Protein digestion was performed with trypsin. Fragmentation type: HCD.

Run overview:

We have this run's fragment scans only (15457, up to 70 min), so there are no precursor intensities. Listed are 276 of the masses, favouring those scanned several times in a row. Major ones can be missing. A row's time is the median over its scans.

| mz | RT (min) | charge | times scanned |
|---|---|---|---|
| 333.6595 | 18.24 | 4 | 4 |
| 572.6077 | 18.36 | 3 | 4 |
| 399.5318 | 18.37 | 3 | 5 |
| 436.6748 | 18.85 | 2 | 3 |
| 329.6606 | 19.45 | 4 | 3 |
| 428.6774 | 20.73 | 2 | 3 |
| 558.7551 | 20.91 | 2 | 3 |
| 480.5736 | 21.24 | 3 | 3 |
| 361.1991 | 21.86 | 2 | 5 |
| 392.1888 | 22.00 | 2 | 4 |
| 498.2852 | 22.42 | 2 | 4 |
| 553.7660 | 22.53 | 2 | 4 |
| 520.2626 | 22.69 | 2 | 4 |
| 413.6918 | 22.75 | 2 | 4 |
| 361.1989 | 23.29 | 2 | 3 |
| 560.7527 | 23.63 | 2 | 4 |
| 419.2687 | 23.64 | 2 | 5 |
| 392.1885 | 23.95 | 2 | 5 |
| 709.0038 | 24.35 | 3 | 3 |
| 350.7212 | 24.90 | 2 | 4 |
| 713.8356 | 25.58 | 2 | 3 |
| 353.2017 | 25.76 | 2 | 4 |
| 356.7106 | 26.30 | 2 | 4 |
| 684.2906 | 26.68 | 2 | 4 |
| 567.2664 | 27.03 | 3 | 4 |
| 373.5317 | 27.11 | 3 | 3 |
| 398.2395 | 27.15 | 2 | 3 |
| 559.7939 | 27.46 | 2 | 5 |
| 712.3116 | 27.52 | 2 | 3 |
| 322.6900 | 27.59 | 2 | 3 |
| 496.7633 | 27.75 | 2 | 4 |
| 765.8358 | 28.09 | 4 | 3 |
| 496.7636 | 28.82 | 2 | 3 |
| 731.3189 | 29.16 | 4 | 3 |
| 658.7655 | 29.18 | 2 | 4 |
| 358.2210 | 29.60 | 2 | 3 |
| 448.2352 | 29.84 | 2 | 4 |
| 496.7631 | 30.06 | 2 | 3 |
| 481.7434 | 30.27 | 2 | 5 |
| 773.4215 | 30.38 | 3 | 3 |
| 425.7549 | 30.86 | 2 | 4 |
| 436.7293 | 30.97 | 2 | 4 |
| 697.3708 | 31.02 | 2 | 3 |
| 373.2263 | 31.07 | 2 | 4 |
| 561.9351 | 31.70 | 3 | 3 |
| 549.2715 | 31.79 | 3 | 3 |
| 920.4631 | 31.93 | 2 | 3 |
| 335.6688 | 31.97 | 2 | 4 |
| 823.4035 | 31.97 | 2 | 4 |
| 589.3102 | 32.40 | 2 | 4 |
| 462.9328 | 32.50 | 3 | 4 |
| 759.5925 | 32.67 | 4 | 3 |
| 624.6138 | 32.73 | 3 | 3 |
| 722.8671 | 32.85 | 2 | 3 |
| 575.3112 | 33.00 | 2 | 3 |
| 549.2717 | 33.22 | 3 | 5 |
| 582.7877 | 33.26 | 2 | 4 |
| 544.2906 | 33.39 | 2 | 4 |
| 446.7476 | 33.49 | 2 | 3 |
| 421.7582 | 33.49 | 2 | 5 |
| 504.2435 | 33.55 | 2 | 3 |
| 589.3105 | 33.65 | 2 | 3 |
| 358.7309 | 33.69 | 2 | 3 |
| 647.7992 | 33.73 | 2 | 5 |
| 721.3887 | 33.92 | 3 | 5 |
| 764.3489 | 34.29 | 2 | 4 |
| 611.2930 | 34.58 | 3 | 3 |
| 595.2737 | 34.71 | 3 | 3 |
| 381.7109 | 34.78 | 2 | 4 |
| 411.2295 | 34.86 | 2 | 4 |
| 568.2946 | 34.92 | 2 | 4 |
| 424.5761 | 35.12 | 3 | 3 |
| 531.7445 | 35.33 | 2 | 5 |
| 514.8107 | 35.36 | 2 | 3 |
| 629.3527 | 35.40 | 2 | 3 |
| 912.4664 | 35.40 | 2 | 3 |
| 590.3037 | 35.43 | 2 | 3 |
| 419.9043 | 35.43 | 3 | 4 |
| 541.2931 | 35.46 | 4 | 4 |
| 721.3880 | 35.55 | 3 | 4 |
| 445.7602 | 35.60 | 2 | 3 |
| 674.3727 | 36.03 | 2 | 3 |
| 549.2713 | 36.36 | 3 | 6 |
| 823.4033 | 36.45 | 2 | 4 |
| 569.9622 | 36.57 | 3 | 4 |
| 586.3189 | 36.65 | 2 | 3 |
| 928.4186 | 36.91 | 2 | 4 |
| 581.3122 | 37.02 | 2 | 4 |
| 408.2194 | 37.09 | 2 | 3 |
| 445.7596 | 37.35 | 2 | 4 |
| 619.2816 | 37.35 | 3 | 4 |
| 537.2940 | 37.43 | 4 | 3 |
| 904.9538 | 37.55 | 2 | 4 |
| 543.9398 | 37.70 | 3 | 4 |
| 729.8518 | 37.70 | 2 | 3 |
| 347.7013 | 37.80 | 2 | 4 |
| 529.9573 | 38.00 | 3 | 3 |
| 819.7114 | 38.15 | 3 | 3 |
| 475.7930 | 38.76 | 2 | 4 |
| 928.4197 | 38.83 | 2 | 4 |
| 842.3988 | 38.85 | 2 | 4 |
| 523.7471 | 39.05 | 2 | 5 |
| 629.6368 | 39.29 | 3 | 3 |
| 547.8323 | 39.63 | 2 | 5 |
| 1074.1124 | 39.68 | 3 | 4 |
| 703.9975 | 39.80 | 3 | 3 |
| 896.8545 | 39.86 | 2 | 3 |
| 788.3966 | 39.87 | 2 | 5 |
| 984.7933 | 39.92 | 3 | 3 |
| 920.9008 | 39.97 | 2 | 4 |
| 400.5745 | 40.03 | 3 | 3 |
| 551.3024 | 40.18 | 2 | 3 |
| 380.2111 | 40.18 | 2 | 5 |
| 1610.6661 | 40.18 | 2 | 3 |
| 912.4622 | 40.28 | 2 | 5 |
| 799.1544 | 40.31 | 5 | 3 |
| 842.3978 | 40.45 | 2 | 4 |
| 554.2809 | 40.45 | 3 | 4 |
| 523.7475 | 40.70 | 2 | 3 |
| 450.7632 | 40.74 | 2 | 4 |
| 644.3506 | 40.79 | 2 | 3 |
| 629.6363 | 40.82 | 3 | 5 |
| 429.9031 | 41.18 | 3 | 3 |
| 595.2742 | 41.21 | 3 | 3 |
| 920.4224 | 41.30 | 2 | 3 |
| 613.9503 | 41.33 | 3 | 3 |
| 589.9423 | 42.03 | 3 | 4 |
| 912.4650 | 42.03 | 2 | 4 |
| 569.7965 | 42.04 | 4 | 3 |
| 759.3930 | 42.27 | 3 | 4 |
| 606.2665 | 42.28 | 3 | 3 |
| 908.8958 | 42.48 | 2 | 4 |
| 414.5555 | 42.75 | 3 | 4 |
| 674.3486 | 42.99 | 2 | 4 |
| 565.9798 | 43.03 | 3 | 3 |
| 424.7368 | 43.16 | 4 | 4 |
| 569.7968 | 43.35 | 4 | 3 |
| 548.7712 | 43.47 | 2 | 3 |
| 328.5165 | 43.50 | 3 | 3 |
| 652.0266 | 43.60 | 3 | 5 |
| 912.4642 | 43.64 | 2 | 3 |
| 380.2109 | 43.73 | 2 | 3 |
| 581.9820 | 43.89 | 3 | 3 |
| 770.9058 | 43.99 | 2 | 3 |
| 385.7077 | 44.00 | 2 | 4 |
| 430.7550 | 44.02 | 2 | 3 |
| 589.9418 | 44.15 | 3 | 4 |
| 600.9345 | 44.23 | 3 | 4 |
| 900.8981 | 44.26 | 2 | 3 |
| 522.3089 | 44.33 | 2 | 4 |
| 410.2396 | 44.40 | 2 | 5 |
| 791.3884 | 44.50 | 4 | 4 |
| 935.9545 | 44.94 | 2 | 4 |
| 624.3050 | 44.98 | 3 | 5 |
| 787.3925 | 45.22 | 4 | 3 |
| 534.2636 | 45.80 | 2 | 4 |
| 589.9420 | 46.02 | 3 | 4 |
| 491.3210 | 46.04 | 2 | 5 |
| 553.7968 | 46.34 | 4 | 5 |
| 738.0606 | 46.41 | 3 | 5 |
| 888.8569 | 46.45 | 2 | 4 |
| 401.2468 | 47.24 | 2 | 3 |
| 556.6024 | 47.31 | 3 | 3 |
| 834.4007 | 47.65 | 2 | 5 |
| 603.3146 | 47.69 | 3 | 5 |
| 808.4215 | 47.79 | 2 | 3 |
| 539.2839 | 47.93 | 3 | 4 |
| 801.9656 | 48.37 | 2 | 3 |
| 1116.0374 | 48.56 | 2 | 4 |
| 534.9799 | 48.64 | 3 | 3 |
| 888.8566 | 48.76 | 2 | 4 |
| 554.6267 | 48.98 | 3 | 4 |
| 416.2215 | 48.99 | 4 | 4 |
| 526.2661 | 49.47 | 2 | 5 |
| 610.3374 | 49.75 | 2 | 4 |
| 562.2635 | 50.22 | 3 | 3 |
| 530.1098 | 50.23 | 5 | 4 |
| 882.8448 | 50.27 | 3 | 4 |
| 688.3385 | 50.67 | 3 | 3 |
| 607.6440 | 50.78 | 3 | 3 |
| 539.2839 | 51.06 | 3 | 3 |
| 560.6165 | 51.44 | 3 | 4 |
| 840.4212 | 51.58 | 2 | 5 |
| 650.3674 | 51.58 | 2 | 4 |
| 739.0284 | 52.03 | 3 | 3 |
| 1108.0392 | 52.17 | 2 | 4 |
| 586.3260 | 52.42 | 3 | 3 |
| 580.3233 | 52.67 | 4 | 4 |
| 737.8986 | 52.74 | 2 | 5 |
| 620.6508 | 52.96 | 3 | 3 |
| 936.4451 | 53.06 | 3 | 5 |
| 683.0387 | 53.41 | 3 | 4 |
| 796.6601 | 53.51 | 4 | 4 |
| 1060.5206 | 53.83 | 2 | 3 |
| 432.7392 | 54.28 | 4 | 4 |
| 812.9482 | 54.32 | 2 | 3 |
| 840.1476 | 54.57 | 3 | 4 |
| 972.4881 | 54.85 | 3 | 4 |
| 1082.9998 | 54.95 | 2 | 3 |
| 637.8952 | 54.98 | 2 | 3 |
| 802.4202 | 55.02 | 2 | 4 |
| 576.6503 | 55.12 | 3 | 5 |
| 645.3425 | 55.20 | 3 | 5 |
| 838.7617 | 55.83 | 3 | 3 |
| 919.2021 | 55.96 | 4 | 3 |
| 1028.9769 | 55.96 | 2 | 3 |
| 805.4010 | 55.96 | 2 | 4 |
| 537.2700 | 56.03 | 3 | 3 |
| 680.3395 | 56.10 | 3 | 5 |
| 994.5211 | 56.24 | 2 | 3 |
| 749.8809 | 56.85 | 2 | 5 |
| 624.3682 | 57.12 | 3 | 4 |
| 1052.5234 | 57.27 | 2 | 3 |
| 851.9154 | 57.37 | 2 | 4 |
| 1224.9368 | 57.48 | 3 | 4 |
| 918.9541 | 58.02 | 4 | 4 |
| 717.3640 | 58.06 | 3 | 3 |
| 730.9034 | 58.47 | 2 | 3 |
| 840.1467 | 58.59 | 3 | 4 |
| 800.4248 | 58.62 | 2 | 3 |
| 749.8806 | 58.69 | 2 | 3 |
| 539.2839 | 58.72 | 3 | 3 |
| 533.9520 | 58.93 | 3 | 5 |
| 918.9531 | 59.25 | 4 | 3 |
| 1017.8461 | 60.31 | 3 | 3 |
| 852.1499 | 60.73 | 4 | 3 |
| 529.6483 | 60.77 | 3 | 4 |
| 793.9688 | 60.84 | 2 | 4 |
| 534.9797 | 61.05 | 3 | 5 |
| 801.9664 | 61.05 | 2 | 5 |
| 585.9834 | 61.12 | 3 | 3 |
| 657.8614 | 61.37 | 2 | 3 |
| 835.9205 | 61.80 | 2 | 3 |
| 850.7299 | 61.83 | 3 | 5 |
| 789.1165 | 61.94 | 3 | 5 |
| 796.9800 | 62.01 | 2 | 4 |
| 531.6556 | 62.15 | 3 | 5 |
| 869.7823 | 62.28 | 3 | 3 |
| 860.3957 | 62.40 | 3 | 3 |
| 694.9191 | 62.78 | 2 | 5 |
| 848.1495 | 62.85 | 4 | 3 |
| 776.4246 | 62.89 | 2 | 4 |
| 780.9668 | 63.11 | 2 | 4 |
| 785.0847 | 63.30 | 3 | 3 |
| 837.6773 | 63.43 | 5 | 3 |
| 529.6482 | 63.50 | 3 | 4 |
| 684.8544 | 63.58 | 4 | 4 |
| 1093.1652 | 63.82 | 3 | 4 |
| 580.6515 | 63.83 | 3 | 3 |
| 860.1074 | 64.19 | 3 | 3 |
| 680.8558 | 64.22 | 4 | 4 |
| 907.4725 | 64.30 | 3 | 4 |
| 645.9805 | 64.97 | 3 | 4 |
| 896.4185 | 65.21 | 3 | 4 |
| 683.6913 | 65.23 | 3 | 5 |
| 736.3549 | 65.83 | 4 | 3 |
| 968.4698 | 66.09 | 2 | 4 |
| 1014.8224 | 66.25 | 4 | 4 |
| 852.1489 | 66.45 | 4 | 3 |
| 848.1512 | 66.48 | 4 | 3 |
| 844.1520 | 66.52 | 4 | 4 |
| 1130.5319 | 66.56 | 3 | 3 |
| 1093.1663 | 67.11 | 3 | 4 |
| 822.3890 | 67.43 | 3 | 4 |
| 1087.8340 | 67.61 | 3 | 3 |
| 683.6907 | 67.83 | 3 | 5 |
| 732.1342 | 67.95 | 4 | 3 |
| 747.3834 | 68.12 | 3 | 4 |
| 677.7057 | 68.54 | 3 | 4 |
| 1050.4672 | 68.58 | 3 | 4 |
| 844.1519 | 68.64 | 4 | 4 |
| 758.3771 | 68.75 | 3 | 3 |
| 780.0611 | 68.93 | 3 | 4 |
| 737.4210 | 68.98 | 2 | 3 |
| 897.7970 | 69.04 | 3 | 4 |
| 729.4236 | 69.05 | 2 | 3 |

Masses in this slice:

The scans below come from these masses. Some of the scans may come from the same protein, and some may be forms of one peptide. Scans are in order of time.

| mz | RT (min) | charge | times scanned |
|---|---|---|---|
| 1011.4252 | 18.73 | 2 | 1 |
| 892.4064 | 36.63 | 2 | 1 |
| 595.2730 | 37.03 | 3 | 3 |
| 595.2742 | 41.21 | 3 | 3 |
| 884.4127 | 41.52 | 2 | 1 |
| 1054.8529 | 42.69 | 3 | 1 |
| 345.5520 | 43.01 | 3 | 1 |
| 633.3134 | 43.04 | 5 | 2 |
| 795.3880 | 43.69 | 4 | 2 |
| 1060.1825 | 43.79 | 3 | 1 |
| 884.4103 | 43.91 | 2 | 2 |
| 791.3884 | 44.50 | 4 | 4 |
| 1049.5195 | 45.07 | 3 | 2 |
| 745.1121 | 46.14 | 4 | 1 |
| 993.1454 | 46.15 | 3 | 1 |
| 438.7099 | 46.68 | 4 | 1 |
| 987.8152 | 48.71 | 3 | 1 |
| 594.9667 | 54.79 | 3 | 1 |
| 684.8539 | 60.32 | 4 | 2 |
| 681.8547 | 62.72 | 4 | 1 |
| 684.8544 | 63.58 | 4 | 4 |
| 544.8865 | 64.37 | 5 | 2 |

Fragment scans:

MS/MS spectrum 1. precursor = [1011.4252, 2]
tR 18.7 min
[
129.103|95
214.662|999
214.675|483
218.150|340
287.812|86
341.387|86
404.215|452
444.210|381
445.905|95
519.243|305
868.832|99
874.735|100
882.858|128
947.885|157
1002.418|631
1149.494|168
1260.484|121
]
Annotation:
y2 +AK: 218.150
y4 +GE: 404.215
y5 +D: 519.243
y10: 1149.494
y16++: 882.858
b4: 444.210
b11: 1260.484
y1-H2O: 129.103
Sequence: KEADGEQDEEEKDDGEAK (prob. 0.90)
Source protein: Cell division cycle and apoptosis regulator protein 1 (CCAR1, Q8IX12, Homo sapiens)

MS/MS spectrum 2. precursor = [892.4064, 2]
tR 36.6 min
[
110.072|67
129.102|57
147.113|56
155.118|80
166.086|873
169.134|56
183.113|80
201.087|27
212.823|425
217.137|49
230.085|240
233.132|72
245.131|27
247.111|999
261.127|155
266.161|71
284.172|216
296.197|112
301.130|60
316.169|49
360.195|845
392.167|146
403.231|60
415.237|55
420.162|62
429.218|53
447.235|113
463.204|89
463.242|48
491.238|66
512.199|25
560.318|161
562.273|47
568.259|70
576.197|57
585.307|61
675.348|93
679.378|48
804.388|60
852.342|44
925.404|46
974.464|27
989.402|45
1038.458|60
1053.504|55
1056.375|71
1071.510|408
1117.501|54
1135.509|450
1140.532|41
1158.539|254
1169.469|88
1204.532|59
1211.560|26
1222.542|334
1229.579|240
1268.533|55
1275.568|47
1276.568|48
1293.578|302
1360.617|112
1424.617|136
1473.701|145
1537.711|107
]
Annotation:
y1 +K: 147.113
y2 +H: 284.172
y3 +Y: 447.235
y4 +L: 560.318
y5 +D: 675.348
y6 +E: 804.388
y8 +SM(ox): 1038.458
y9 +P: 1135.509
y9++: 568.259
y10 +S: 1222.542
y11 +A: 1293.578
y12 +M: 1424.617
y13 +L: 1537.711
b2 +VM(ox): 247.111
b3 +L: 360.195
b4 +M: 491.238
b5 +A: 562.273
y1-H2O: 129.102
y2-H2O: 266.161
y8-CH4SO: 974.464
y9-CH4SO: 1071.510
y9-H2O: 1117.501
y10-CH4SO: 1158.539
y10-H2O: 1204.532
y11-CH4SO: 1229.579
y11-H2O: 1275.568
y12-CH4SO: 1360.617
y13-CH4SO: 1473.701
b2-CH4SO: 183.113
b3-CH4SO: 296.197
b6-CH4SO: 585.307
a4: 463.242
internal LM-CO: 217.137
internal M(ox)L-CO: 233.132
internal LM: 245.131
internal M(ox)L: 261.127
internal YH: 301.130
internal LMA: 316.169
internal M(ox)LM: 392.167
internal M(ox)LMA: 463.204
internal PSM(ox)ED: 576.197
imm(H): 110.072
y11-H2O 13C: 1276.568
Sequence: VM(ox)LMASPSM(ox)EDLYHK (prob. 0.99)
Source protein: Cell division cycle and apoptosis regulator protein 1 (CCAR1, Q8IX12, Homo sapiens)

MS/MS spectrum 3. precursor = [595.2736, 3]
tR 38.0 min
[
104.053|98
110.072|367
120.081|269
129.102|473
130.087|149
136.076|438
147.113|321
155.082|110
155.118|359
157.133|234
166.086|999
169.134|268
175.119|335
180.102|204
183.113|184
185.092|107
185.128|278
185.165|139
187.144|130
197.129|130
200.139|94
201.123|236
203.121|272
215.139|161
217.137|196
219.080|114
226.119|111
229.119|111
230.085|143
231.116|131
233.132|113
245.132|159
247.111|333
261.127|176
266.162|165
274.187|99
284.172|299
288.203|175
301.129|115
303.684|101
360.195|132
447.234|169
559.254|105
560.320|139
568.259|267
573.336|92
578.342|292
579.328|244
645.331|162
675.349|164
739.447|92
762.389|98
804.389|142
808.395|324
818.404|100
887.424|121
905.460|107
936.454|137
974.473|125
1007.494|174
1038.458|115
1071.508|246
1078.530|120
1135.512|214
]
The same neutral mass as scan 2, at another charge. Recurring here: that scan's y2, y3, y4, y5, y6, y8, y9 and y9++.
Annotation:
y1 +K: 147.113
y2 +H: 284.172
y3 +Y: 447.234
y4 +L: 560.320
y5 +D: 675.349
y6 +E: 804.389
y8 +SM(ox): 1038.458
y9 +P: 1135.512
y9++: 568.259
b2 +VM(ox): 247.111
b3 +L: 360.195
y1-H2O: 129.102
y1-NH3: 130.087
y2-H2O: 266.162
y7-CH4SO: 887.424
y9-CH4SO: 1071.508
y9-H2O++: 559.254
b2-CH4SO: 183.113
imm(M): 104.053
imm(H): 110.072
imm(Y): 136.076
Sequence: VM(ox)LMASPSM(ox)EDLYHK (prob. 0.95)
Source protein: Cell division cycle and apoptosis regulator protein 1 (CCAR1, Q8IX12, Homo sapiens)

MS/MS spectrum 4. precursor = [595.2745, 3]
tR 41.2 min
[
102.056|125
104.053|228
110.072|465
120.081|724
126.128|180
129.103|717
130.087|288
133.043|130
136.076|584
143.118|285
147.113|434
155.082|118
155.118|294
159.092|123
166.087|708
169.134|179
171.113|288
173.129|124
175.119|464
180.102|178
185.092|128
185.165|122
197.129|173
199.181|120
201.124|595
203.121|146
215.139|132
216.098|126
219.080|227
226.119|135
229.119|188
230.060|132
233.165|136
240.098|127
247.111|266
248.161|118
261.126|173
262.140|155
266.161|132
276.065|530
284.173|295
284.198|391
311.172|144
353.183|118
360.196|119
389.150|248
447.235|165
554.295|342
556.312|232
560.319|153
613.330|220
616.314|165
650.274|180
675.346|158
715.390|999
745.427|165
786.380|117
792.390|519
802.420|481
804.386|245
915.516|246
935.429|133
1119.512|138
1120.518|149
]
The same precursor as scan 3, but 3 min later. A modification may sit on another residue here, which would move the fragments between the two sites. Recurring here: that scan's b2, b3, y1, y2, y3, y4, y5 and y6.
Annotation:
y1 +K: 147.113
y2 +H: 284.173
y3 +Y: 447.235
y4 +L: 560.319
y5 +D: 675.346
y6 +E: 804.386
y7 +M: 935.429
y9 +PS: 1119.512
b2 +VM(ox): 247.111
b3 +L: 360.196
y1-H2O: 129.103
y1-NH3: 130.087
y2-H2O: 266.161
y6-H2O: 786.380
imm(E): 102.056
imm(M): 104.053
imm(H): 110.072
imm(Y): 136.076
y9 13C: 1120.518
Sequence: VM(ox)LM(ox)ASPSMEDLYHK (prob. 0.99)
Source protein: Cell division cycle and apoptosis regulator protein 1 (CCAR1, Q8IX12, Homo sapiens)

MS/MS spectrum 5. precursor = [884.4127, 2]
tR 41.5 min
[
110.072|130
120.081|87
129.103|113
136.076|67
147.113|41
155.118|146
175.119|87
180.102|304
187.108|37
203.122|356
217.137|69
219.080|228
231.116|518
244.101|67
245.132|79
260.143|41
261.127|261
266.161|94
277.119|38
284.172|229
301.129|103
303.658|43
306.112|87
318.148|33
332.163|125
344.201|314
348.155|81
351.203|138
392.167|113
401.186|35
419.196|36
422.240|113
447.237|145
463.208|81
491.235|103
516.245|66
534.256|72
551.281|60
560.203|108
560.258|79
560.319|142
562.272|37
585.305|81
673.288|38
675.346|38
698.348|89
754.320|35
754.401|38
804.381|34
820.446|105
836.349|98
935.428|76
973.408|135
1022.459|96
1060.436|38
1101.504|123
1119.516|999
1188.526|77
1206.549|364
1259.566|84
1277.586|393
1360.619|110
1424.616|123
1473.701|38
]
Against scan 2, the neutral mass is about 15.99 Da lighter. The peaks in common include scan 2's b5, y1, y2, y3, y4, y5, y6 and y12. Shifted by that mass, divided by the ion's charge: that scan's b2 to 231.116, b3 to 344.201, y8 to 1022.459, y9 to 1119.516, y9++ to 560.258.
Annotation:
y1 +K: 147.113
y2 +H: 284.172
y3 +Y: 447.237
y4 +L: 560.319
y5 +D: 675.346
y6 +E: 804.381
y7 +M: 935.428
y8 +S: 1022.459
y9 +P: 1119.516
y9++: 560.258
y10 +S: 1206.549
y11 +A: 1277.586
y12 +M(ox): 1424.616
b2 +VM: 231.116
b3 +L: 344.201
b4 +M(ox): 491.235
b5 +A: 562.272
y1-H2O: 129.103
y2-H2O: 266.161
y9-H2O: 1101.504
y10-H2O: 1188.526
y11-H2O: 1259.566
y12-CH4SO: 1360.619
y13-CH4SO: 1473.701
b6-CH4SO: 585.305
a2: 203.122
internal ML-CO: 217.137
internal M(ox)A: 219.080
internal ML: 245.132
internal LM(ox): 261.127
internal YH: 301.129
internal M(ox)AS: 306.112
internal LM(ox)A: 332.163
internal MLM(ox): 392.167
internal LM(ox)AS: 419.196
internal PSMED: 560.203
internal PSMEDL: 673.288
imm(H): 110.072
imm(Y): 136.076
Sequence: VMLM(ox)ASPSMEDLYHK (prob. 0.99)
Source protein: Cell division cycle and apoptosis regulator protein 1 (CCAR1, Q8IX12, Homo sapiens)

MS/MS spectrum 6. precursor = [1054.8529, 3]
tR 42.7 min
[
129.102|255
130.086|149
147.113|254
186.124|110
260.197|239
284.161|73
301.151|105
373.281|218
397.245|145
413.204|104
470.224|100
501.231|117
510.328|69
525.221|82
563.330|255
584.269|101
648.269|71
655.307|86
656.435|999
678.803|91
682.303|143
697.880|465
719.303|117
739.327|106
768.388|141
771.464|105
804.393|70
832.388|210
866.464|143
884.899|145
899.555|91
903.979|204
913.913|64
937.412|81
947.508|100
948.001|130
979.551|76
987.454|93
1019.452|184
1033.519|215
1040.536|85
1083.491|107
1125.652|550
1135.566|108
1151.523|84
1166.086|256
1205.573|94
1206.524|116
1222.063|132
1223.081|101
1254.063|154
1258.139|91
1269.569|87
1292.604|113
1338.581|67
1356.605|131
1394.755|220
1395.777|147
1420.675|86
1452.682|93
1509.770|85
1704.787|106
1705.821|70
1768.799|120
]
Annotation:
y1 +K: 147.113
y2 +I: 260.197
y3 +L: 373.281
y6 +PSV: 656.435
y7 +D: 771.464
y8 +K: 899.555
y10 +PE: 1125.652
y10++: 563.330
y13 +GPD: 1394.755
y13++: 697.880
y14 +D: 1509.770
y17++ +PSL: 903.979
y19++ +WS: 1040.536
y22++ +GGH: 1166.086
y24++ +AI: 1258.139
b2 +GK: 186.124
b3 +D: 301.151
b5 +EA: 501.231
b6 +M(ox): 648.269
b7 +A: 719.303
b8 +I: 832.388
b11 +GGH: 1083.491
b12 +W: 1269.569
b13 +S: 1356.605
b13++: 678.803
b17: 1768.799
b17++: 884.899
b20++ +GPD: 1019.452
b24++: 1254.063
y1-H2O: 129.102
y1-NH3: 130.086
b6-CH4SO: 584.269
b7-CH4SO: 655.307
b8-CH4SO: 768.388
b12-CH4SO: 1205.573
b13-CH4SO: 1292.604
b13-H2O: 1338.581
a8: 804.393
p-CH4SO+++: 1033.519
internal PSV: 284.161
internal PSVL: 397.245
internal PSLD: 413.204
internal DPEK: 470.224
internal PSVLI: 510.328
internal PDPEKD: 682.303
Sequence: GKDEAM(ox)AIGGHWSPSLDGPDPEKDPSVLIK (prob. 0.99)
Source protein: Cell division cycle and apoptosis regulator protein 1 (CCAR1, Q8IX12, Homo sapiens)

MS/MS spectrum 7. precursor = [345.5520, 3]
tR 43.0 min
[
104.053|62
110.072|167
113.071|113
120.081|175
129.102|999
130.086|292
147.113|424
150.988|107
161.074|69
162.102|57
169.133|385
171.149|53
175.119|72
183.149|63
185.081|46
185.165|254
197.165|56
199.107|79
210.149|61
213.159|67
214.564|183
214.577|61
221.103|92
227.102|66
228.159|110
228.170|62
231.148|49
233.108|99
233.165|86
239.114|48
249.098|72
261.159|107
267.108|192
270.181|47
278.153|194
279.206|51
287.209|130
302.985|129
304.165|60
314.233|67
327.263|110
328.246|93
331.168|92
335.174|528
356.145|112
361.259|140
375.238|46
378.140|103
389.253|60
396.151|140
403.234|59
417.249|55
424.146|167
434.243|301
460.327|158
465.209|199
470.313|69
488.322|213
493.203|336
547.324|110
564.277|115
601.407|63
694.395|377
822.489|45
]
Annotation:
y1 +K: 147.113
y2 +M: 278.153
y3 +G: 335.174
y4 +V: 434.243
y5 +L: 547.324
y6 +F: 694.395
y7 +K: 822.489
b2 +LV: 213.159
b4 +KF: 488.322
b5 +L: 601.407
y1-H2O: 129.102
y1-NH3: 130.086
y7-NH3++: 403.234
b4-H2O: 470.313
a2: 185.165
a4: 460.327
internal LVG: 270.181
internal VKF: 375.238
internal KFL: 389.253
internal FLVG: 417.249
imm(M): 104.053
imm(F): 120.081
Sequence: LVKFLVGMK (prob. 0.99)
Source protein: Cell division cycle and apoptosis regulator protein 1 (CCAR1, Q8IX12, Homo sapiens)

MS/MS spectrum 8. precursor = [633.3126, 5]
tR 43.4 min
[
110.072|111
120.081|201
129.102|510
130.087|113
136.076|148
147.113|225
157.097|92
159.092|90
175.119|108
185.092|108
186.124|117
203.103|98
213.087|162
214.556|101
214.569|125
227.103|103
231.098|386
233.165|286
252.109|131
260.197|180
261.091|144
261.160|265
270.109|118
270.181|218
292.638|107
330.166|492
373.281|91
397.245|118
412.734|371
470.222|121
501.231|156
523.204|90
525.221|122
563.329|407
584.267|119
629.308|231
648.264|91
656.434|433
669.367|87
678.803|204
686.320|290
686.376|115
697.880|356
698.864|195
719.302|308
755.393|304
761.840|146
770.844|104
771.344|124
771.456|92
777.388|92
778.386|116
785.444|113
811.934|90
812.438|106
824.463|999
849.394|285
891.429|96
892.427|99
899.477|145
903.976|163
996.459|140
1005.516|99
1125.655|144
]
Same neutral mass as scan 6, at another charge. Shared peaks include that scan's y2, y3, y6, y7, y10, y10++, y13++ and y17++.
Annotation:
y1 +K: 147.113
y2 +I: 260.197
y3 +L: 373.281
y6 +PSV: 656.434
y7 +D: 771.456
y10 +PEK: 1125.655
y10++: 563.329
y12++ +PD: 669.367
y13++ +G: 697.880
y14++ +D: 755.393
y15++ +L: 811.934
y17++ +PS: 903.976
b2 +GK: 186.124
b5 +DEA: 501.231
b6 +M(ox): 648.264
b7 +A: 719.302
b13++: 678.803
b15++ +PS: 770.844
y1-H2O: 129.102
y1-NH3: 130.087
b6-CH4SO: 584.267
b15-H2O++: 761.840
internal GGH: 252.109
internal DGP: 270.109
internal PSVL: 397.245
internal DPEK: 470.222
imm(H): 110.072
imm(W): 159.092
b15++ 13C: 771.344
y15++ 13C: 812.438
Sequence: GKDEAM(ox)AIGGHWSPSLDGPDPEKDPSVLIK (prob. 0.99)
Source protein: Cell division cycle and apoptosis regulator protein 1 (CCAR1, Q8IX12, Homo sapiens)

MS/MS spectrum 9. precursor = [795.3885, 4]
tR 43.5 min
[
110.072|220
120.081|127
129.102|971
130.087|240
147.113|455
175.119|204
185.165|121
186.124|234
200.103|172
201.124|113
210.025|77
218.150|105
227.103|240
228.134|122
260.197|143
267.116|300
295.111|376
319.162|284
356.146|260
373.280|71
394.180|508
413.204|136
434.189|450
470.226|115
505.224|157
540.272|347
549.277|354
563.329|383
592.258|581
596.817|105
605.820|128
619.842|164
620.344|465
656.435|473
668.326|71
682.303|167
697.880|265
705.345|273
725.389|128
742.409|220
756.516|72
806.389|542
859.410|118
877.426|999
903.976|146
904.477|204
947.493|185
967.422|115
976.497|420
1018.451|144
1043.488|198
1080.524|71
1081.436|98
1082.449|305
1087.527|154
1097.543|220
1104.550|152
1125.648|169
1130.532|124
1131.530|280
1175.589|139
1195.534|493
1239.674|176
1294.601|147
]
Annotation:
y1 +K: 147.113
y2 +I: 260.197
y3 +L: 373.280
y6 +PSV: 656.435
y10: 1125.648
y10++: 563.329
y13++ +GPD: 697.880
y17++: 903.976
y18++ +S: 947.493
b2 +GK: 186.124
y1-H2O: 129.102
y1-NH3: 130.087
b11-NH3: 1082.449
b20-H2O++: 1018.451
b23-H2O++: 1195.534
internal IGG: 228.134
internal PSLD: 413.204
internal DPEK: 470.226
internal PDPEKD: 682.303
imm(H): 110.072
y17++ 13C: 904.477
Sequence: GKDEAM(diox)AIGGHWSPSLDGPDPEKDPSVLIK (prob. 0.20); else GKDEAMAIGGHW(diox)SPSLDGPDPEKDPSVLIK (prob. 0.20); else another sequence or form (prob. 0.60)
Too few site-determining ions to place the modification firmly.
Source protein: Cell division cycle and apoptosis regulator protein 1 (CCAR1, Q8IX12, Homo sapiens), if the peptide is right

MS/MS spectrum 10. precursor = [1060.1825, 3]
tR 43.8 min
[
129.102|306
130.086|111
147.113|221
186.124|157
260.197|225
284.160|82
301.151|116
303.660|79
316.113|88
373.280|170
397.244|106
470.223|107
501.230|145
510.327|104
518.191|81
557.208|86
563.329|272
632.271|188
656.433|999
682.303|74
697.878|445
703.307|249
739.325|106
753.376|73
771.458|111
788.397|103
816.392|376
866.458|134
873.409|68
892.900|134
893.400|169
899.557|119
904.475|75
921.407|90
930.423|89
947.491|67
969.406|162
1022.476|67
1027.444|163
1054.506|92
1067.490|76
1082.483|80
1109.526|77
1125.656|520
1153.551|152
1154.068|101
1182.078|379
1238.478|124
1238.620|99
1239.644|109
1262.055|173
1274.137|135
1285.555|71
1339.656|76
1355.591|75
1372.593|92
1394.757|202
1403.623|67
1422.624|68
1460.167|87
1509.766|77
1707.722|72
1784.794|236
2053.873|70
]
Compared with scan 6, this peptide measures about 15.99 Da heavier. Recurring here: scan 6's y6, y7, y8, y10, y10++, y13, y13++ and y14. Shifted by that mass, divided by the ion's charge: scan 6's b12 to 1285.555, b13 to 1372.593, b17 to 1784.794, b17++ to 892.900, b20++ to 1027.444.
Annotation:
y1 +K: 147.113
y2 +I: 260.197
y3 +L: 373.280
y6 +PSV: 656.433
y7 +D: 771.458
y8 +K: 899.557
y10 +PE: 1125.656
y10++: 563.329
y13 +GPD: 1394.757
y13++: 697.878
y14 +D: 1509.766
y18++: 947.491
y22++: 1182.078
y23++ +I: 1238.620
y24++ +A: 1274.137
y25++ +M: 1339.656
b2 +GK: 186.124
b3 +D: 301.151
b5 +EA: 501.230
b6 +M: 632.271
b7 +A: 703.307
b8 +I: 816.392
b9 +G: 873.409
b10 +G: 930.423
b11 +H: 1067.490
b12 +W(diox): 1285.555
b13 +S: 1372.593
b17: 1784.794
b17++: 892.900
b18++ +G: 921.407
b20 +PD: 2053.873
b20++: 1027.444
b24++: 1262.055
b27++ +PSV: 1403.623
b28++ +L: 1460.167
y1-H2O: 129.102
y1-NH3: 130.086
a8: 788.397
p-NH3+++: 1054.506
internal PSV: 284.160
internal DEA: 316.113
internal PSVL: 397.244
internal DPEK: 470.223
internal PSVLI: 510.327
internal PDPEKD: 682.303
b17++ 13C: 893.400
Sequence: GKDEAMAIGGHW(diox)SPSLDGPDPEKDPSVLIK (prob. 0.90)
Source protein: Cell division cycle and apoptosis regulator protein 1 (CCAR1, Q8IX12, Homo sapiens)

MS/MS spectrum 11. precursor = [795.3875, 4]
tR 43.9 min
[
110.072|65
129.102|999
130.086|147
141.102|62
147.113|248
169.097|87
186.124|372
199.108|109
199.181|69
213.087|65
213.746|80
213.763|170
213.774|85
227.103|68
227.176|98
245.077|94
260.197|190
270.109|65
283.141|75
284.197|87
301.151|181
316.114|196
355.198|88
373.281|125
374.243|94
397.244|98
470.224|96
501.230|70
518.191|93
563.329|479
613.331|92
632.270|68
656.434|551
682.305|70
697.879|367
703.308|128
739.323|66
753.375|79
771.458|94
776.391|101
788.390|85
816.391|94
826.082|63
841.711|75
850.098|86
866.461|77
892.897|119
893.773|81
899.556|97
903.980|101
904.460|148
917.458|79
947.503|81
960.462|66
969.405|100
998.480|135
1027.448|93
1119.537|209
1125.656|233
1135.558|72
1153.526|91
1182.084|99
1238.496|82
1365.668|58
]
Same neutral mass as scan 10, in a different charge state and at about the same time. Shared peaks include scan 10's y3, y6, y7, y8, y10, y10++, y13++ and y22++.
Annotation:
y1 +K: 147.113
y2 +I: 260.197
y3 +L: 373.281
y6 +PSV: 656.434
y7 +D: 771.458
y8 +K: 899.556
y10 +PE: 1125.656
y10++: 563.329
y13++ +GPD: 697.879
y17++: 903.980
y22++: 1182.084
y22+++: 788.390
y23+++ +I: 826.082
y28+++: 998.480
b2 +GK: 186.124
b3 +D: 301.151
b5 +EA: 501.230
b6 +M: 632.270
b7 +A: 703.308
b8 +I: 816.391
b17++: 892.897
b20++ +GPD: 1027.448
b24+++: 841.711
y1-H2O: 129.102
y1-NH3: 130.086
b2-NH3: 169.097
b3-H2O: 283.141
internal PE-CO: 199.108
internal LI-CO: 199.181
internal PD: 213.087
internal PE: 227.103
internal LI: 227.176
internal DE: 245.077
internal DGP: 270.109
internal DEA: 316.114
internal PEK: 355.198
internal PSVL: 397.244
internal DPEK: 470.224
internal PDPEKD: 682.305
imm(H): 110.072
Sequence: GKDEAMAIGGHW(diox)SPSLDGPDPEKDPSVLIK (prob. 0.85); else another sequence or form (prob. 0.15)
Source protein: Cell division cycle and apoptosis regulator protein 1 (CCAR1, Q8IX12, Homo sapiens)

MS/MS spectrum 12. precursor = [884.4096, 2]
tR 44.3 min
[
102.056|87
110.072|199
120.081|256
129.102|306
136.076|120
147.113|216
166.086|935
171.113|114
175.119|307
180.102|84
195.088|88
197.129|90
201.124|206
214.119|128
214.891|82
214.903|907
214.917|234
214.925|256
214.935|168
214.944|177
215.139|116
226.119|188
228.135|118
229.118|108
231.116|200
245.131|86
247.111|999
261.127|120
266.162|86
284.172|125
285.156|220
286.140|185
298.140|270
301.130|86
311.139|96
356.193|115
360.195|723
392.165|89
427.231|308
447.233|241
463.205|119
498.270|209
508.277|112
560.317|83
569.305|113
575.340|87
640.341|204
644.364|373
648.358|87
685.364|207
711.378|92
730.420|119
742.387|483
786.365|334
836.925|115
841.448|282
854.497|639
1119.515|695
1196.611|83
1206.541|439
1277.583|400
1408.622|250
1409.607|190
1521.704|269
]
The same precursor as scan 5, but 3 min later. A modification may sit on another residue here, which would move the fragments between the two sites. Shared peaks include that scan's y1, y2, y3, y4, y9, y10 and y11.
Annotation:
y1 +K: 147.113
y2 +H: 284.172
y3 +Y: 447.233
y4 +L: 560.317
y9: 1119.515
y10 +S: 1206.541
y11 +A: 1277.583
y12 +M: 1408.622
y13 +L: 1521.704
b2 +VM(ox): 247.111
b3 +L: 360.195
y1-H2O: 129.102
y2-H2O: 266.162
internal M(ox)LM: 392.165
internal M(ox)LMA: 463.205
imm(E): 102.056
imm(H): 110.072
imm(Y): 136.076
Sequence: VM(ox)LMASPSMEDLYHK (prob. 0.99)
Source protein: Cell division cycle and apoptosis regulator protein 1 (CCAR1, Q8IX12, Homo sapiens)

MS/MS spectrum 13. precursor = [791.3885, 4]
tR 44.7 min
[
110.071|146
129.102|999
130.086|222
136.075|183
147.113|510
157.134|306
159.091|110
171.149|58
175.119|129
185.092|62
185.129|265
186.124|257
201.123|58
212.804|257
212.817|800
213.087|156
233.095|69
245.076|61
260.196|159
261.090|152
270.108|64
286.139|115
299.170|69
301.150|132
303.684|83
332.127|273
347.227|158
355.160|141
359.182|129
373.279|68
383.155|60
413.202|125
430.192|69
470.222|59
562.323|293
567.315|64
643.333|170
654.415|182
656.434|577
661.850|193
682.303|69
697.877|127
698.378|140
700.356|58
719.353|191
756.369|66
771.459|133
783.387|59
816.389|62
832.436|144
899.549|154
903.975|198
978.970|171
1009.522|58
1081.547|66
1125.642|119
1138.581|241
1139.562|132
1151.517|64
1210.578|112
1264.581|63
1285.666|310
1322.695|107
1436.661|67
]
Same neutral mass as scan 8, in a different charge state. Shared peaks include scan 8's y1, y2, y3, y6, y7, y10, y13++ and y17++.
Annotation:
y1 +K: 147.113
y2 +I: 260.196
y3 +L: 373.279
y6 +PSV: 656.434
y7 +D: 771.459
y8 +K: 899.549
y10 +PE: 1125.642
y13++ +GPD: 697.877
y17++: 903.975
b2 +GK: 186.124
b3 +D: 301.150
b4 +E: 430.192
y1-H2O: 129.102
y1-NH3: 130.086
internal DGP: 270.108
internal LDG: 286.139
internal AIGG: 299.170
internal PSLD: 413.202
internal DPEK: 470.222
internal PDPEKD: 682.303
imm(H): 110.071
imm(W): 159.091
y13++ 13C: 698.378
Sequence: GKDEAM(ox)AIGGHWSPSLDGPDPEKDPSVLIK (prob. 0.90)
Source protein: Cell division cycle and apoptosis regulator protein 1 (CCAR1, Q8IX12, Homo sapiens)

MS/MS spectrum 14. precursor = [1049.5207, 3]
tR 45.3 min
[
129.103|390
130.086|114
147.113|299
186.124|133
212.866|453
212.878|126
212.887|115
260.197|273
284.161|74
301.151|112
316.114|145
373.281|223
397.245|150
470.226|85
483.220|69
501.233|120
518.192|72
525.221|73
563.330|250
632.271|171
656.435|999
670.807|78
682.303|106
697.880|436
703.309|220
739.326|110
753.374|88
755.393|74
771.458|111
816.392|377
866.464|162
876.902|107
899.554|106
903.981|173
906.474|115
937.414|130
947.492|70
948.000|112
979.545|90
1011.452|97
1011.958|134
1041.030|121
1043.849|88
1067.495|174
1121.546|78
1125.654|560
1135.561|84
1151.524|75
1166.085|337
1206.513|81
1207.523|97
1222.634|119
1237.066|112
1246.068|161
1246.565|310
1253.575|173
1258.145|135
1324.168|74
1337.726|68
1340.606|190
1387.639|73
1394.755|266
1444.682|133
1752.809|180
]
Relative to scan 13, the neutral mass is about 15.98 Da lighter. Shared peaks include scan 13's y2, y3, y6, y7, y8, y10, y13++ and y17++.
Annotation:
y1 +K: 147.113
y2 +I: 260.197
y3 +L: 373.281
y6 +PSV: 656.435
y7 +D: 771.458
y8 +K: 899.554
y10 +PE: 1125.654
y10++: 563.330
y12 +PD: 1337.726
y13 +G: 1394.755
y13++: 697.880
y14++ +D: 755.393
y17++ +PSL: 903.981
y18++ +S: 947.492
y22++: 1166.085
y23++ +I: 1222.634
y24++ +A: 1258.145
b2 +GK: 186.124
b3 +D: 301.151
b5 +EA: 501.233
b6 +M: 632.271
b7 +A: 703.309
b8 +I: 816.392
b11 +GGH: 1067.495
b12 +W: 1253.575
b13 +S: 1340.606
b13++: 670.807
b17: 1752.809
b17++: 876.902
b20++ +GPD: 1011.452
b24++: 1246.068
b27++ +PSV: 1387.639
y1-H2O: 129.103
y1-NH3: 130.086
b5-H2O: 483.220
b24-H2O++: 1237.066
p-NH3+++: 1043.849
internal PSV: 284.161
internal DEA: 316.114
internal PSVL: 397.245
internal DPEK: 470.226
internal PDPEKD: 682.303
y18++ 13C: 948.000
b20++ 13C: 1011.958
b24++ 13C: 1246.565
Sequence: GKDEAMAIGGHWSPSLDGPDPEKDPSVLIK (prob. 0.99)
Source protein: Cell division cycle and apoptosis regulator protein 1 (CCAR1, Q8IX12, Homo sapiens)

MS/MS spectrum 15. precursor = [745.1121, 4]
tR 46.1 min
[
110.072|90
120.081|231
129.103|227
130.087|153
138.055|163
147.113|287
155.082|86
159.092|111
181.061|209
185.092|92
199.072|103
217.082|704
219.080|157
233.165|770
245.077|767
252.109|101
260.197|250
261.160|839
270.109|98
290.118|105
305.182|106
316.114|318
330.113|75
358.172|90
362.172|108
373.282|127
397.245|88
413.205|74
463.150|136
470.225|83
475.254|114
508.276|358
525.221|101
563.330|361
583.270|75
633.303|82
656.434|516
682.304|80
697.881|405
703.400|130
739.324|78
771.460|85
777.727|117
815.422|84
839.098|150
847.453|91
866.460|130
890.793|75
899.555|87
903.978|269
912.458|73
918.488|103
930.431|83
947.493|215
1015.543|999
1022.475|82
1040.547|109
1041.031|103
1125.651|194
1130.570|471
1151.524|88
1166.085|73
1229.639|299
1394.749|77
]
Against scan 13, the neutral mass is about 185.11 Da lighter. The peaks in common include that scan's y2, y3, y6, y7, y8, y10, y13++ and y17++.
Annotation:
y1 +K: 147.113
y2 +I: 260.197
y3 +L: 373.282
y6 +PSV: 656.434
y7 +D: 771.460
y8 +K: 899.555
y10 +PE: 1125.651
y10++: 563.330
y13 +GPD: 1394.749
y13++: 697.881
y17++: 903.978
y18++ +S: 947.493
y22++: 1166.085
y22+++: 777.727
y23+++ +I: 815.422
y24+++ +A: 839.098
b2 +DE: 245.077
b3 +A: 316.114
b4 +M(ox): 463.150
y1-H2O: 129.103
y1-NH3: 130.087
b6-CH4SO: 583.270
a2: 217.082
internal GP: 155.082
internal SP: 185.092
internal AM(ox): 219.080
internal GGH: 252.109
internal DGP: 270.109
internal AM(ox)A: 290.118
internal PSVL: 397.245
internal PSLD: 413.205
internal DPEK: 470.225
internal PDPEKD: 682.304
imm(H): 110.072
imm(W): 159.092
Sequence: DEAM(ox)AIGGHWSPSLDGPDPEKDPSVLIK (prob. 0.99)
Source protein: Cell division cycle and apoptosis regulator protein 1 (CCAR1, Q8IX12, Homo sapiens)

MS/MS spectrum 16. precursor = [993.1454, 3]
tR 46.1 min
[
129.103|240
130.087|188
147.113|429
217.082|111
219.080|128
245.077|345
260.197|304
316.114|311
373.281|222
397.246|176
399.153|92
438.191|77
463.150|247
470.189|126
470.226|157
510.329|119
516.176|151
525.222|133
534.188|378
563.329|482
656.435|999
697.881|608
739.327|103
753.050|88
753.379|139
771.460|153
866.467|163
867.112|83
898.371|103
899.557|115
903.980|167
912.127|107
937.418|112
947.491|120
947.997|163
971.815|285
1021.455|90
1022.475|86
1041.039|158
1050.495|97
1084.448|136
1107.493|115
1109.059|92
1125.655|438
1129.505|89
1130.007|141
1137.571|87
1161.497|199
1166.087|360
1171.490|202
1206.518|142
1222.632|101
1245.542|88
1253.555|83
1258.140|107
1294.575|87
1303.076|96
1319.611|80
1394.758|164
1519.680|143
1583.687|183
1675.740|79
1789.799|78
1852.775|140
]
The same neutral mass as scan 15, in a different charge state and at about the same time. The peaks in common include scan 15's y8, y10, y10++, y13, y13++, y17++, y18++ and y22++.
Annotation:
y1 +K: 147.113
y2 +I: 260.197
y3 +L: 373.281
y6 +PSV: 656.435
y7 +D: 771.460
y8 +K: 899.557
y10 +PE: 1125.655
y10++: 563.329
y13 +GPD: 1394.758
y13++: 697.881
y17++: 903.980
y18++ +S: 947.491
y20++ +HW: 1109.059
y21++ +G: 1137.571
y22++ +G: 1166.087
y23++ +I: 1222.632
y24++ +A: 1258.140
b2 +DE: 245.077
b3 +A: 316.114
b4 +M(ox): 463.150
b5 +A: 534.188
b9: 898.371
b10 +W: 1084.448
b11 +S: 1171.490
b15: 1583.687
b18 +GPD: 1852.775
b22++: 1161.497
b24++ +PS: 1253.555
b25++ +V: 1303.076
y1-H2O: 129.103
y1-NH3: 130.087
b4-CH4SO: 399.153
b5-CH4SO: 470.189
b5-H2O: 516.176
b11-CH4SO: 1107.493
b15-CH4SO: 1519.680
b25-NH3++: 1294.575
a2: 217.082
p-CH4SO+++: 971.815
internal AM(ox): 219.080
internal PSVL: 397.246
internal GGHW: 438.191
internal DPEK: 470.226
internal PSVLI: 510.329
y18++ 13C: 947.997
Sequence: DEAM(ox)AIGGHWSPSLDGPDPEKDPSVLIK (prob. 0.99)
Source protein: Cell division cycle and apoptosis regulator protein 1 (CCAR1, Q8IX12, Homo sapiens)

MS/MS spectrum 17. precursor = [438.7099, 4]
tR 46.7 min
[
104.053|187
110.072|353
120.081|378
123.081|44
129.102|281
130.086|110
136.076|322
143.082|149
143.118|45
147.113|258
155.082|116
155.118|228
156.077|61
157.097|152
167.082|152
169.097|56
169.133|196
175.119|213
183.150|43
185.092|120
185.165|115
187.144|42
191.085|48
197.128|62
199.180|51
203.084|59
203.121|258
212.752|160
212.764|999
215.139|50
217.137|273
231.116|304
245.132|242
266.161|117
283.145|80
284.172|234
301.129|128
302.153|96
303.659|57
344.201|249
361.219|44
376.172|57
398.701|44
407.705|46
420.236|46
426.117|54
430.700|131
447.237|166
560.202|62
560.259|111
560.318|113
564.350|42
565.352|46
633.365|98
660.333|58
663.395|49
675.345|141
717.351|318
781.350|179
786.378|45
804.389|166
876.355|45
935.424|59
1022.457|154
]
Against scan 12, this peptide measures about 15.99 Da lighter. Shared peaks include that scan's y1, y2, y3 and y4. Shifted by that mass: that scan's b2 to 231.116, b3 to 344.201.
Annotation:
y1 +K: 147.113
y2 +H: 284.172
y3 +Y: 447.237
y4 +L: 560.318
y5 +D: 675.345
y6 +E: 804.389
y7 +M: 935.424
y8 +S: 1022.457
y9++ +P: 560.259
b2 +VM: 231.116
b3 +L: 344.201
y1-H2O: 129.102
y1-NH3: 130.086
y2-H2O: 266.161
y6-H2O: 786.378
a2: 203.121
internal MLM: 376.172
internal PSMED: 560.202
imm(M): 104.053
imm(H): 110.072
imm(Y): 136.076
Sequence: VMLMASPSMEDLYHK (prob. 0.99)
Source protein: Cell division cycle and apoptosis regulator protein 1 (CCAR1, Q8IX12, Homo sapiens)

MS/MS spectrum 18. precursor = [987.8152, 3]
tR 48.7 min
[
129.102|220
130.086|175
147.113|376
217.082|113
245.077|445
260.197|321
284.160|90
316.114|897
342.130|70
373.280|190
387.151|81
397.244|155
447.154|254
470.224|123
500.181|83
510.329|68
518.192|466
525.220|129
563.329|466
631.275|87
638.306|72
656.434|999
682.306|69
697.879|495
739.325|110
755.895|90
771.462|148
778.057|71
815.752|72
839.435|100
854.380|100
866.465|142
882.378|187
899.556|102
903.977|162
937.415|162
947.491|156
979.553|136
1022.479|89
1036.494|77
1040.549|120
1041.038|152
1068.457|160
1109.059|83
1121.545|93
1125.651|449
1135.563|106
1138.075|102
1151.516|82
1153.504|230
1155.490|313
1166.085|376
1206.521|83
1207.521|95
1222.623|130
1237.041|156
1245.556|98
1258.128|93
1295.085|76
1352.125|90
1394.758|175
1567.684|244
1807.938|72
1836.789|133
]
Against scan 16, the neutral mass is about 15.99 Da lighter. Recurring here: scan 16's y10++, y13, y13++, y17++, y18++, y20++, y22++ and y23++. Shifted by that mass: scan 16's b4 to 447.154, b5 to 518.192, b9 to 882.378, b10 to 1068.457, b11 to 1155.490.
Annotation:
y1 +K: 147.113
y2 +I: 260.197
y3 +L: 373.280
y6 +PSV: 656.434
y7 +D: 771.462
y8 +K: 899.556
y10 +PE: 1125.651
y10++: 563.329
y13 +GPD: 1394.758
y13++: 697.879
y17++: 903.977
y18++ +S: 947.491
y20++ +HW: 1109.059
y22++ +GG: 1166.085
y23++ +I: 1222.623
b2 +DE: 245.077
b3 +A: 316.114
b4 +M: 447.154
b5 +A: 518.192
b6 +I: 631.275
b9 +GGH: 882.378
b10 +W: 1068.457
b11 +S: 1155.490
b15: 1567.684
b18 +GPD: 1836.789
b22++: 1153.504
b24++ +PS: 1245.556
b25++ +V: 1295.085
y1-H2O: 129.102
y1-NH3: 130.086
b5-H2O: 500.181
b24-NH3++: 1237.041
a2: 217.082
a9: 854.380
internal PSV: 284.160
internal DPE: 342.130
internal PSVL: 397.244
internal DPEK: 470.224
internal PSVLI: 510.329
internal PDPEKD: 682.306
Sequence: DEAMAIGGHWSPSLDGPDPEKDPSVLIK (prob. 0.99)
Source protein: Cell division cycle and apoptosis regulator protein 1 (CCAR1, Q8IX12, Homo sapiens)

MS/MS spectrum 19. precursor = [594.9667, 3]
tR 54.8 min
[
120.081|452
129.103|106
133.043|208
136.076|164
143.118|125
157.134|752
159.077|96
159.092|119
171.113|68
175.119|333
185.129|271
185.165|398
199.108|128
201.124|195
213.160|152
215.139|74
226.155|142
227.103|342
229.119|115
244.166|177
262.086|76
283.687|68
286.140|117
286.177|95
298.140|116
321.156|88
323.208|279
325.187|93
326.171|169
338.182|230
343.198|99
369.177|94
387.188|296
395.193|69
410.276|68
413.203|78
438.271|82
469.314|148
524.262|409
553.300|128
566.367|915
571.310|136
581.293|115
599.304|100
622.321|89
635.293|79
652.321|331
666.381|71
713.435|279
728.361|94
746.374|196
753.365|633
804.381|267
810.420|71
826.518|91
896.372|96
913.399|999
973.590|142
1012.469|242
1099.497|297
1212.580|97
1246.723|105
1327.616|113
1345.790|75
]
Annotation:
y1 +R: 175.119
y2 +Y: 338.182
y3 +W: 524.262
y4 +Q: 652.321
y5 +T: 753.365
y6 +C(cam): 913.399
y7 +V: 1012.469
y8 +S: 1099.497
y9 +L: 1212.580
y10 +D: 1327.616
b2 +AL: 185.129
b3 +T: 286.177
b4 +G: 343.198
b6 +ID: 571.310
y2-NH3: 321.156
y4-NH3: 635.293
y6-NH3: 896.372
b4-H2O: 325.187
b5-H2O: 438.271
b6-H2O: 553.300
b7-H2O: 666.381
a2: 157.134
internal GI-CO: 143.118
internal TG: 159.077
internal GI: 171.113
internal LS: 201.124
internal LT: 215.139
internal ID: 229.119
internal C(cam)T: 262.086
internal GID: 286.140
internal TGID: 387.188
imm(C(cam)): 133.043
imm(Y): 136.076
imm(W): 159.092
Sequence: ALTGIDLSVC(cam)TQWYR (prob. 0.99)
Source protein: Cell division cycle and apoptosis regulator protein 1 (CCAR1, Q8IX12, Homo sapiens)

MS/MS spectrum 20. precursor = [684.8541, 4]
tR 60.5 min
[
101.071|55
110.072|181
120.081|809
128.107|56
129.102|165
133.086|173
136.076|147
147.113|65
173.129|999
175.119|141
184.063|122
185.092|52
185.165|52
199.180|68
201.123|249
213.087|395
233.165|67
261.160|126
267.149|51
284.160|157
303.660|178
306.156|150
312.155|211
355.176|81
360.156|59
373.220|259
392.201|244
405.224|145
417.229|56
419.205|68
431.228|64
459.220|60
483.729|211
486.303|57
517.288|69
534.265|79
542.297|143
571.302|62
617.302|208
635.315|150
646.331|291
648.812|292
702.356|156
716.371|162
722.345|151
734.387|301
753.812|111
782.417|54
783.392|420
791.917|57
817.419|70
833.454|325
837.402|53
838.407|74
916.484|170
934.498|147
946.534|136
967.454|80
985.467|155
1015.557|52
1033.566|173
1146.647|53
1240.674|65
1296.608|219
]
Annotation:
y1 +R: 175.119
y3 +PT: 373.220
y4 +L: 486.303
y5 +C(cam): 646.331
y6 +H: 783.392
y6++: 392.201
y7 +W(ox): 985.467
y10 +PDV: 1296.608
y10++: 648.812
y11++ +F: 722.345
b2 +TV: 201.123
b7: 734.387
b9 +TV: 934.498
b10 +V: 1033.566
b10++: 517.288
b11 +L: 1146.647
y7-H2O: 967.454
y8-NH3++: 534.265
b7-H2O: 716.371
b8-H2O: 817.419
b9-H2O: 916.484
b10-H2O: 1015.557
a2: 173.129
internal PD-CO: 185.092
internal PD: 213.087
internal LF-CO: 233.165
internal LF: 261.160
internal PAH: 306.156
internal PDV: 312.155
internal FPD: 360.156
internal VPAH: 405.224
internal FPDV: 459.220
internal PAHVET: 635.315
imm(H): 110.072
imm(F): 120.081
Sequence: TVPAHVETVVLFFPDVW(ox)HC(cam)LPTR (prob. 0.90)
Source protein: Cell division cycle and apoptosis regulator protein 1 (CCAR1, Q8IX12, Homo sapiens)

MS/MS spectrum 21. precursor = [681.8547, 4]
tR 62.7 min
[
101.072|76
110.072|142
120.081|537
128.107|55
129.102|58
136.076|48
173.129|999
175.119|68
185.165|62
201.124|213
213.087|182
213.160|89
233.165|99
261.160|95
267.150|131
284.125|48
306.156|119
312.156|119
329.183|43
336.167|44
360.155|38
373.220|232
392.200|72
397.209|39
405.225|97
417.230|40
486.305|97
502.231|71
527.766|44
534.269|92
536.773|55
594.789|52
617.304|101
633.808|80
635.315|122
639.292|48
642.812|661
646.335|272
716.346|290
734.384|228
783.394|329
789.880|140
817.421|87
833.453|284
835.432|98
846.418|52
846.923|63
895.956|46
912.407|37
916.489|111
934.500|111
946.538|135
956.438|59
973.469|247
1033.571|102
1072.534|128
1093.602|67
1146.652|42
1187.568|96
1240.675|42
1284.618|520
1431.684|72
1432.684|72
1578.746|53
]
Compared with scan 20, this peptide measures about 12.00 Da lighter. Shared peaks include scan 20's b10, b11, y1, y3, y4, y5, y6 and y6++. Moved by the same mass, divided by the ion's charge: that scan's y7 to 973.469, y10 to 1284.618, y10++ to 642.812, y11++ to 716.346.
Annotation:
y1 +R: 175.119
y3 +PT: 373.220
y4 +L: 486.305
y5 +C(cam): 646.335
y6 +H: 783.394
y6++: 392.200
y7 +W(kyn): 973.469
y8 +V: 1072.534
y8++: 536.773
y9 +D: 1187.568
y10 +P: 1284.618
y10++: 642.812
y11 +F: 1431.684
y11++: 716.346
y12 +F: 1578.746
y12++: 789.880
y13++ +L: 846.418
y14++ +V: 895.956
b2 +TV: 201.124
b7: 734.384
b8 +T: 835.432
b9 +V: 934.500
b10 +V: 1033.571
b11 +L: 1146.652
y7-NH3: 956.438
y8-H2O++: 527.766
y10-H2O++: 633.808
b8-H2O: 817.421
b9-H2O: 916.489
a2: 173.129
internal VL-CO: 185.165
internal PD: 213.087
internal VL: 213.160
internal LF-CO: 233.165
internal LF: 261.160
internal PAH: 306.156
internal PDV: 312.156
internal FPD: 360.155
internal VPAH: 405.225
internal PDVW(kyn): 502.231
internal PAHVE: 534.269
internal PAHVET: 635.315
internal PDVW(kyn)H: 639.292
imm(H): 110.072
imm(F): 120.081
y13++ 13C: 846.923
y11 13C: 1432.684
Sequence: TVPAHVETVVLFFPDVW(kyn)HC(cam)LPTR (prob. 0.85); else another sequence or form (prob. 0.15)
Source protein: Cell division cycle and apoptosis regulator protein 1 (CCAR1, Q8IX12, Homo sapiens)

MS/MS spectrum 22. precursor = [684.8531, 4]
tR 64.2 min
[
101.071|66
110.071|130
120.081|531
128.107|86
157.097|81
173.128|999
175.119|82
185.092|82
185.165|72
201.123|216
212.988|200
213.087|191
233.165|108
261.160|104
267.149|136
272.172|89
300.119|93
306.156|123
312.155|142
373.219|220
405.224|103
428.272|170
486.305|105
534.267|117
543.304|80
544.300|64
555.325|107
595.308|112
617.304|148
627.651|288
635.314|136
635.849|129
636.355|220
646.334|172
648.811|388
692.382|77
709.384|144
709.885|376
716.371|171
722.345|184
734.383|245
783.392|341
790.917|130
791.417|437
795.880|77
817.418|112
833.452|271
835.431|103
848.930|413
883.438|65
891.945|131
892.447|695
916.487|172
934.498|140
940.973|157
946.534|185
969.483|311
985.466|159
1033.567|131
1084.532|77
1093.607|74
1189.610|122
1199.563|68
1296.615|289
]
Same precursor as scan 20, but 4 min later. Shared peaks include scan 20's y3, y4, y5, y6, y7, y10, y10++ and y11++.
Annotation:
y1 +R: 175.119
y3 +PT: 373.219
y4 +L: 486.305
y5 +C(cam): 646.334
y6 +H: 783.392
y7 +W(ox): 985.466
y8 +V: 1084.532
y9 +D: 1199.563
y10 +P: 1296.615
y10++: 648.811
y11++ +F: 722.345
y12++ +F: 795.880
b2 +TV: 201.123
b7: 734.383
b8 +T: 835.431
b9 +V: 934.498
b10 +V: 1033.567
b7-H2O: 716.371
b8-H2O: 817.418
b9-H2O: 916.487
a2: 173.128
internal PD-CO: 185.092
internal PD: 213.087
internal LF-CO: 233.165
internal LF: 261.160
internal PAH: 306.156
internal PDV: 312.155
internal VPAH: 405.224
internal PAHVE: 534.267
internal PAHVET: 635.314
imm(H): 110.071
imm(F): 120.081
Sequence: TVPAHVETVVLFFPDVW(ox)HC(cam)LPTR (prob. 0.70); else another sequence or form (prob. 0.30)
Source protein: Cell division cycle and apoptosis regulator protein 1 (CCAR1, Q8IX12, Homo sapiens), if the peptide is right

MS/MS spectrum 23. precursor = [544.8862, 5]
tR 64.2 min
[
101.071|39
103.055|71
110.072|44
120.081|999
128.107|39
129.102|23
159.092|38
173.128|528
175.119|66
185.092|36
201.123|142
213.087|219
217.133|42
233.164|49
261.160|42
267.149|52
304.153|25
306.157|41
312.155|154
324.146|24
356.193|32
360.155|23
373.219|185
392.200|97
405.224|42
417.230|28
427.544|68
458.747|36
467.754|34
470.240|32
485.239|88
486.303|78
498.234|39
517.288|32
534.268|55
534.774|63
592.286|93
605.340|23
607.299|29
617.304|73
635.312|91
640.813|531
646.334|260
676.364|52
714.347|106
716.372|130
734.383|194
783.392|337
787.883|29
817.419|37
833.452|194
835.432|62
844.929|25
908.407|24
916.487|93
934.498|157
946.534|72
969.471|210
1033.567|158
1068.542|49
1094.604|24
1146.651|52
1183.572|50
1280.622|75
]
Relative to scan 21, this peptide measures about 4.00 Da lighter. Recurring here: that scan's b10, b11, y1, y3, y4, y5, y6 and y6++. Shifted by that mass, divided by the ion's charge: scan 21's y7 to 969.471, y8 to 1068.542, y8++ to 534.774, y9 to 1183.572, y10 to 1280.622.
Annotation:
y1 +R: 175.119
y3 +PT: 373.219
y4 +L: 486.303
y5 +C(cam): 646.334
y6 +H: 783.392
y6++: 392.200
y7 +W: 969.471
y7++: 485.239
y8 +V: 1068.542
y8++: 534.774
y9 +D: 1183.572
y9++: 592.286
y10 +P: 1280.622
y10++: 640.813
y10+++: 427.544
y11++ +F: 714.347
y12++ +F: 787.883
b2 +TV: 201.123
b6: 605.340
b7 +E: 734.383
b8 +T: 835.432
b9 +V: 934.498
b9++: 467.754
b10 +V: 1033.567
b10++: 517.288
b11 +L: 1146.651
y3-NH3: 356.193
b7-H2O: 716.372
b8-H2O: 817.419
b9-H2O: 916.487
b9-H2O++: 458.747
a2: 173.128
internal PD-CO: 185.092
internal PD: 213.087
internal LF-CO: 233.164
internal LF: 261.160
internal PAH: 306.157
internal PDV: 312.155
internal WH: 324.146
internal FPD: 360.155
internal VPAH: 405.224
internal PDVW: 498.234
internal PAHVE: 534.268
internal PAHVET: 635.312
imm(H): 110.072
imm(F): 120.081
imm(W): 159.092
Sequence: TVPAHVETVVLFFPDVWHC(cam)LPTR (prob. 0.99)
Source protein: Cell division cycle and apoptosis regulator protein 1 (CCAR1, Q8IX12, Homo sapiens)

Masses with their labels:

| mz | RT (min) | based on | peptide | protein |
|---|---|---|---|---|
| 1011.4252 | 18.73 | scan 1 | KEADGEQDEEEKDDGEAK | CCAR1 |
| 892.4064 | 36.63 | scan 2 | VM(ox)LMASPSM(ox)EDLYHK | CCAR1 |
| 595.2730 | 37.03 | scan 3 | VM(ox)LMASPSM(ox)EDLYHK | CCAR1 |
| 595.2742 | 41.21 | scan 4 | VM(ox)LM(ox)ASPSMEDLYHK | CCAR1 |
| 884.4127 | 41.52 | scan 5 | VMLM(ox)ASPSMEDLYHK | CCAR1 |
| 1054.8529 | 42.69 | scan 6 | GKDEAM(ox)AIGGHWSPSLDGPDPEKDPSVLIK | CCAR1 |
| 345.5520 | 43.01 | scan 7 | LVKFLVGMK | CCAR1 |
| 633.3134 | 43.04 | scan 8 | GKDEAM(ox)AIGGHWSPSLDGPDPEKDPSVLIK | CCAR1 |
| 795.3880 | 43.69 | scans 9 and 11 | GKDEAMAIGGHW(diox)SPSLDGPDPEKDPSVLIK | CCAR1 |
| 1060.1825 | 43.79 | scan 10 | GKDEAMAIGGHW(diox)SPSLDGPDPEKDPSVLIK | CCAR1 |
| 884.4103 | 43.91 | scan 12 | VM(ox)LMASPSMEDLYHK | CCAR1 |
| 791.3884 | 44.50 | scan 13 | GKDEAM(ox)AIGGHWSPSLDGPDPEKDPSVLIK | CCAR1 |
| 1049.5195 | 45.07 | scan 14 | GKDEAMAIGGHWSPSLDGPDPEKDPSVLIK | CCAR1 |
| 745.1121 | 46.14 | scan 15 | DEAM(ox)AIGGHWSPSLDGPDPEKDPSVLIK | CCAR1 |
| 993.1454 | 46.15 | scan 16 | DEAM(ox)AIGGHWSPSLDGPDPEKDPSVLIK | CCAR1 |
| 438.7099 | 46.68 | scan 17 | VMLMASPSMEDLYHK | CCAR1 |
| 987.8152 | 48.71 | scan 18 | DEAMAIGGHWSPSLDGPDPEKDPSVLIK | CCAR1 |
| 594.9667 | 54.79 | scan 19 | ALTGIDLSVC(cam)TQWYR | CCAR1 |
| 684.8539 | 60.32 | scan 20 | TVPAHVETVVLFFPDVW(ox)HC(cam)LPTR | CCAR1 |
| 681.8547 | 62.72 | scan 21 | TVPAHVETVVLFFPDVW(kyn)HC(cam)LPTR | CCAR1 |
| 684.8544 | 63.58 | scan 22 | TVPAHVETVVLFFPDVW(ox)HC(cam)LPTR (uncertain) | CCAR1, if the peptide is right |
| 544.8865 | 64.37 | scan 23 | TVPAHVETVVLFFPDVWHC(cam)LPTR | CCAR1 |

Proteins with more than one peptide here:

- Scans 1, 2, 3, 4, 5, 6, 7, 8, 10, 11, 12, 13, 14, 15, 16, 17, 18, 19, 20, 21 and 23: 7 peptides of Cell division cycle and apoptosis regulator protein 1 (CCAR1, Q8IX12, Homo sapiens). These scans cover residues 449-463, 484-522, 530-544, 561-583 and 606-623 of its 1150 residues. Scans 9 and 22 may belong here too.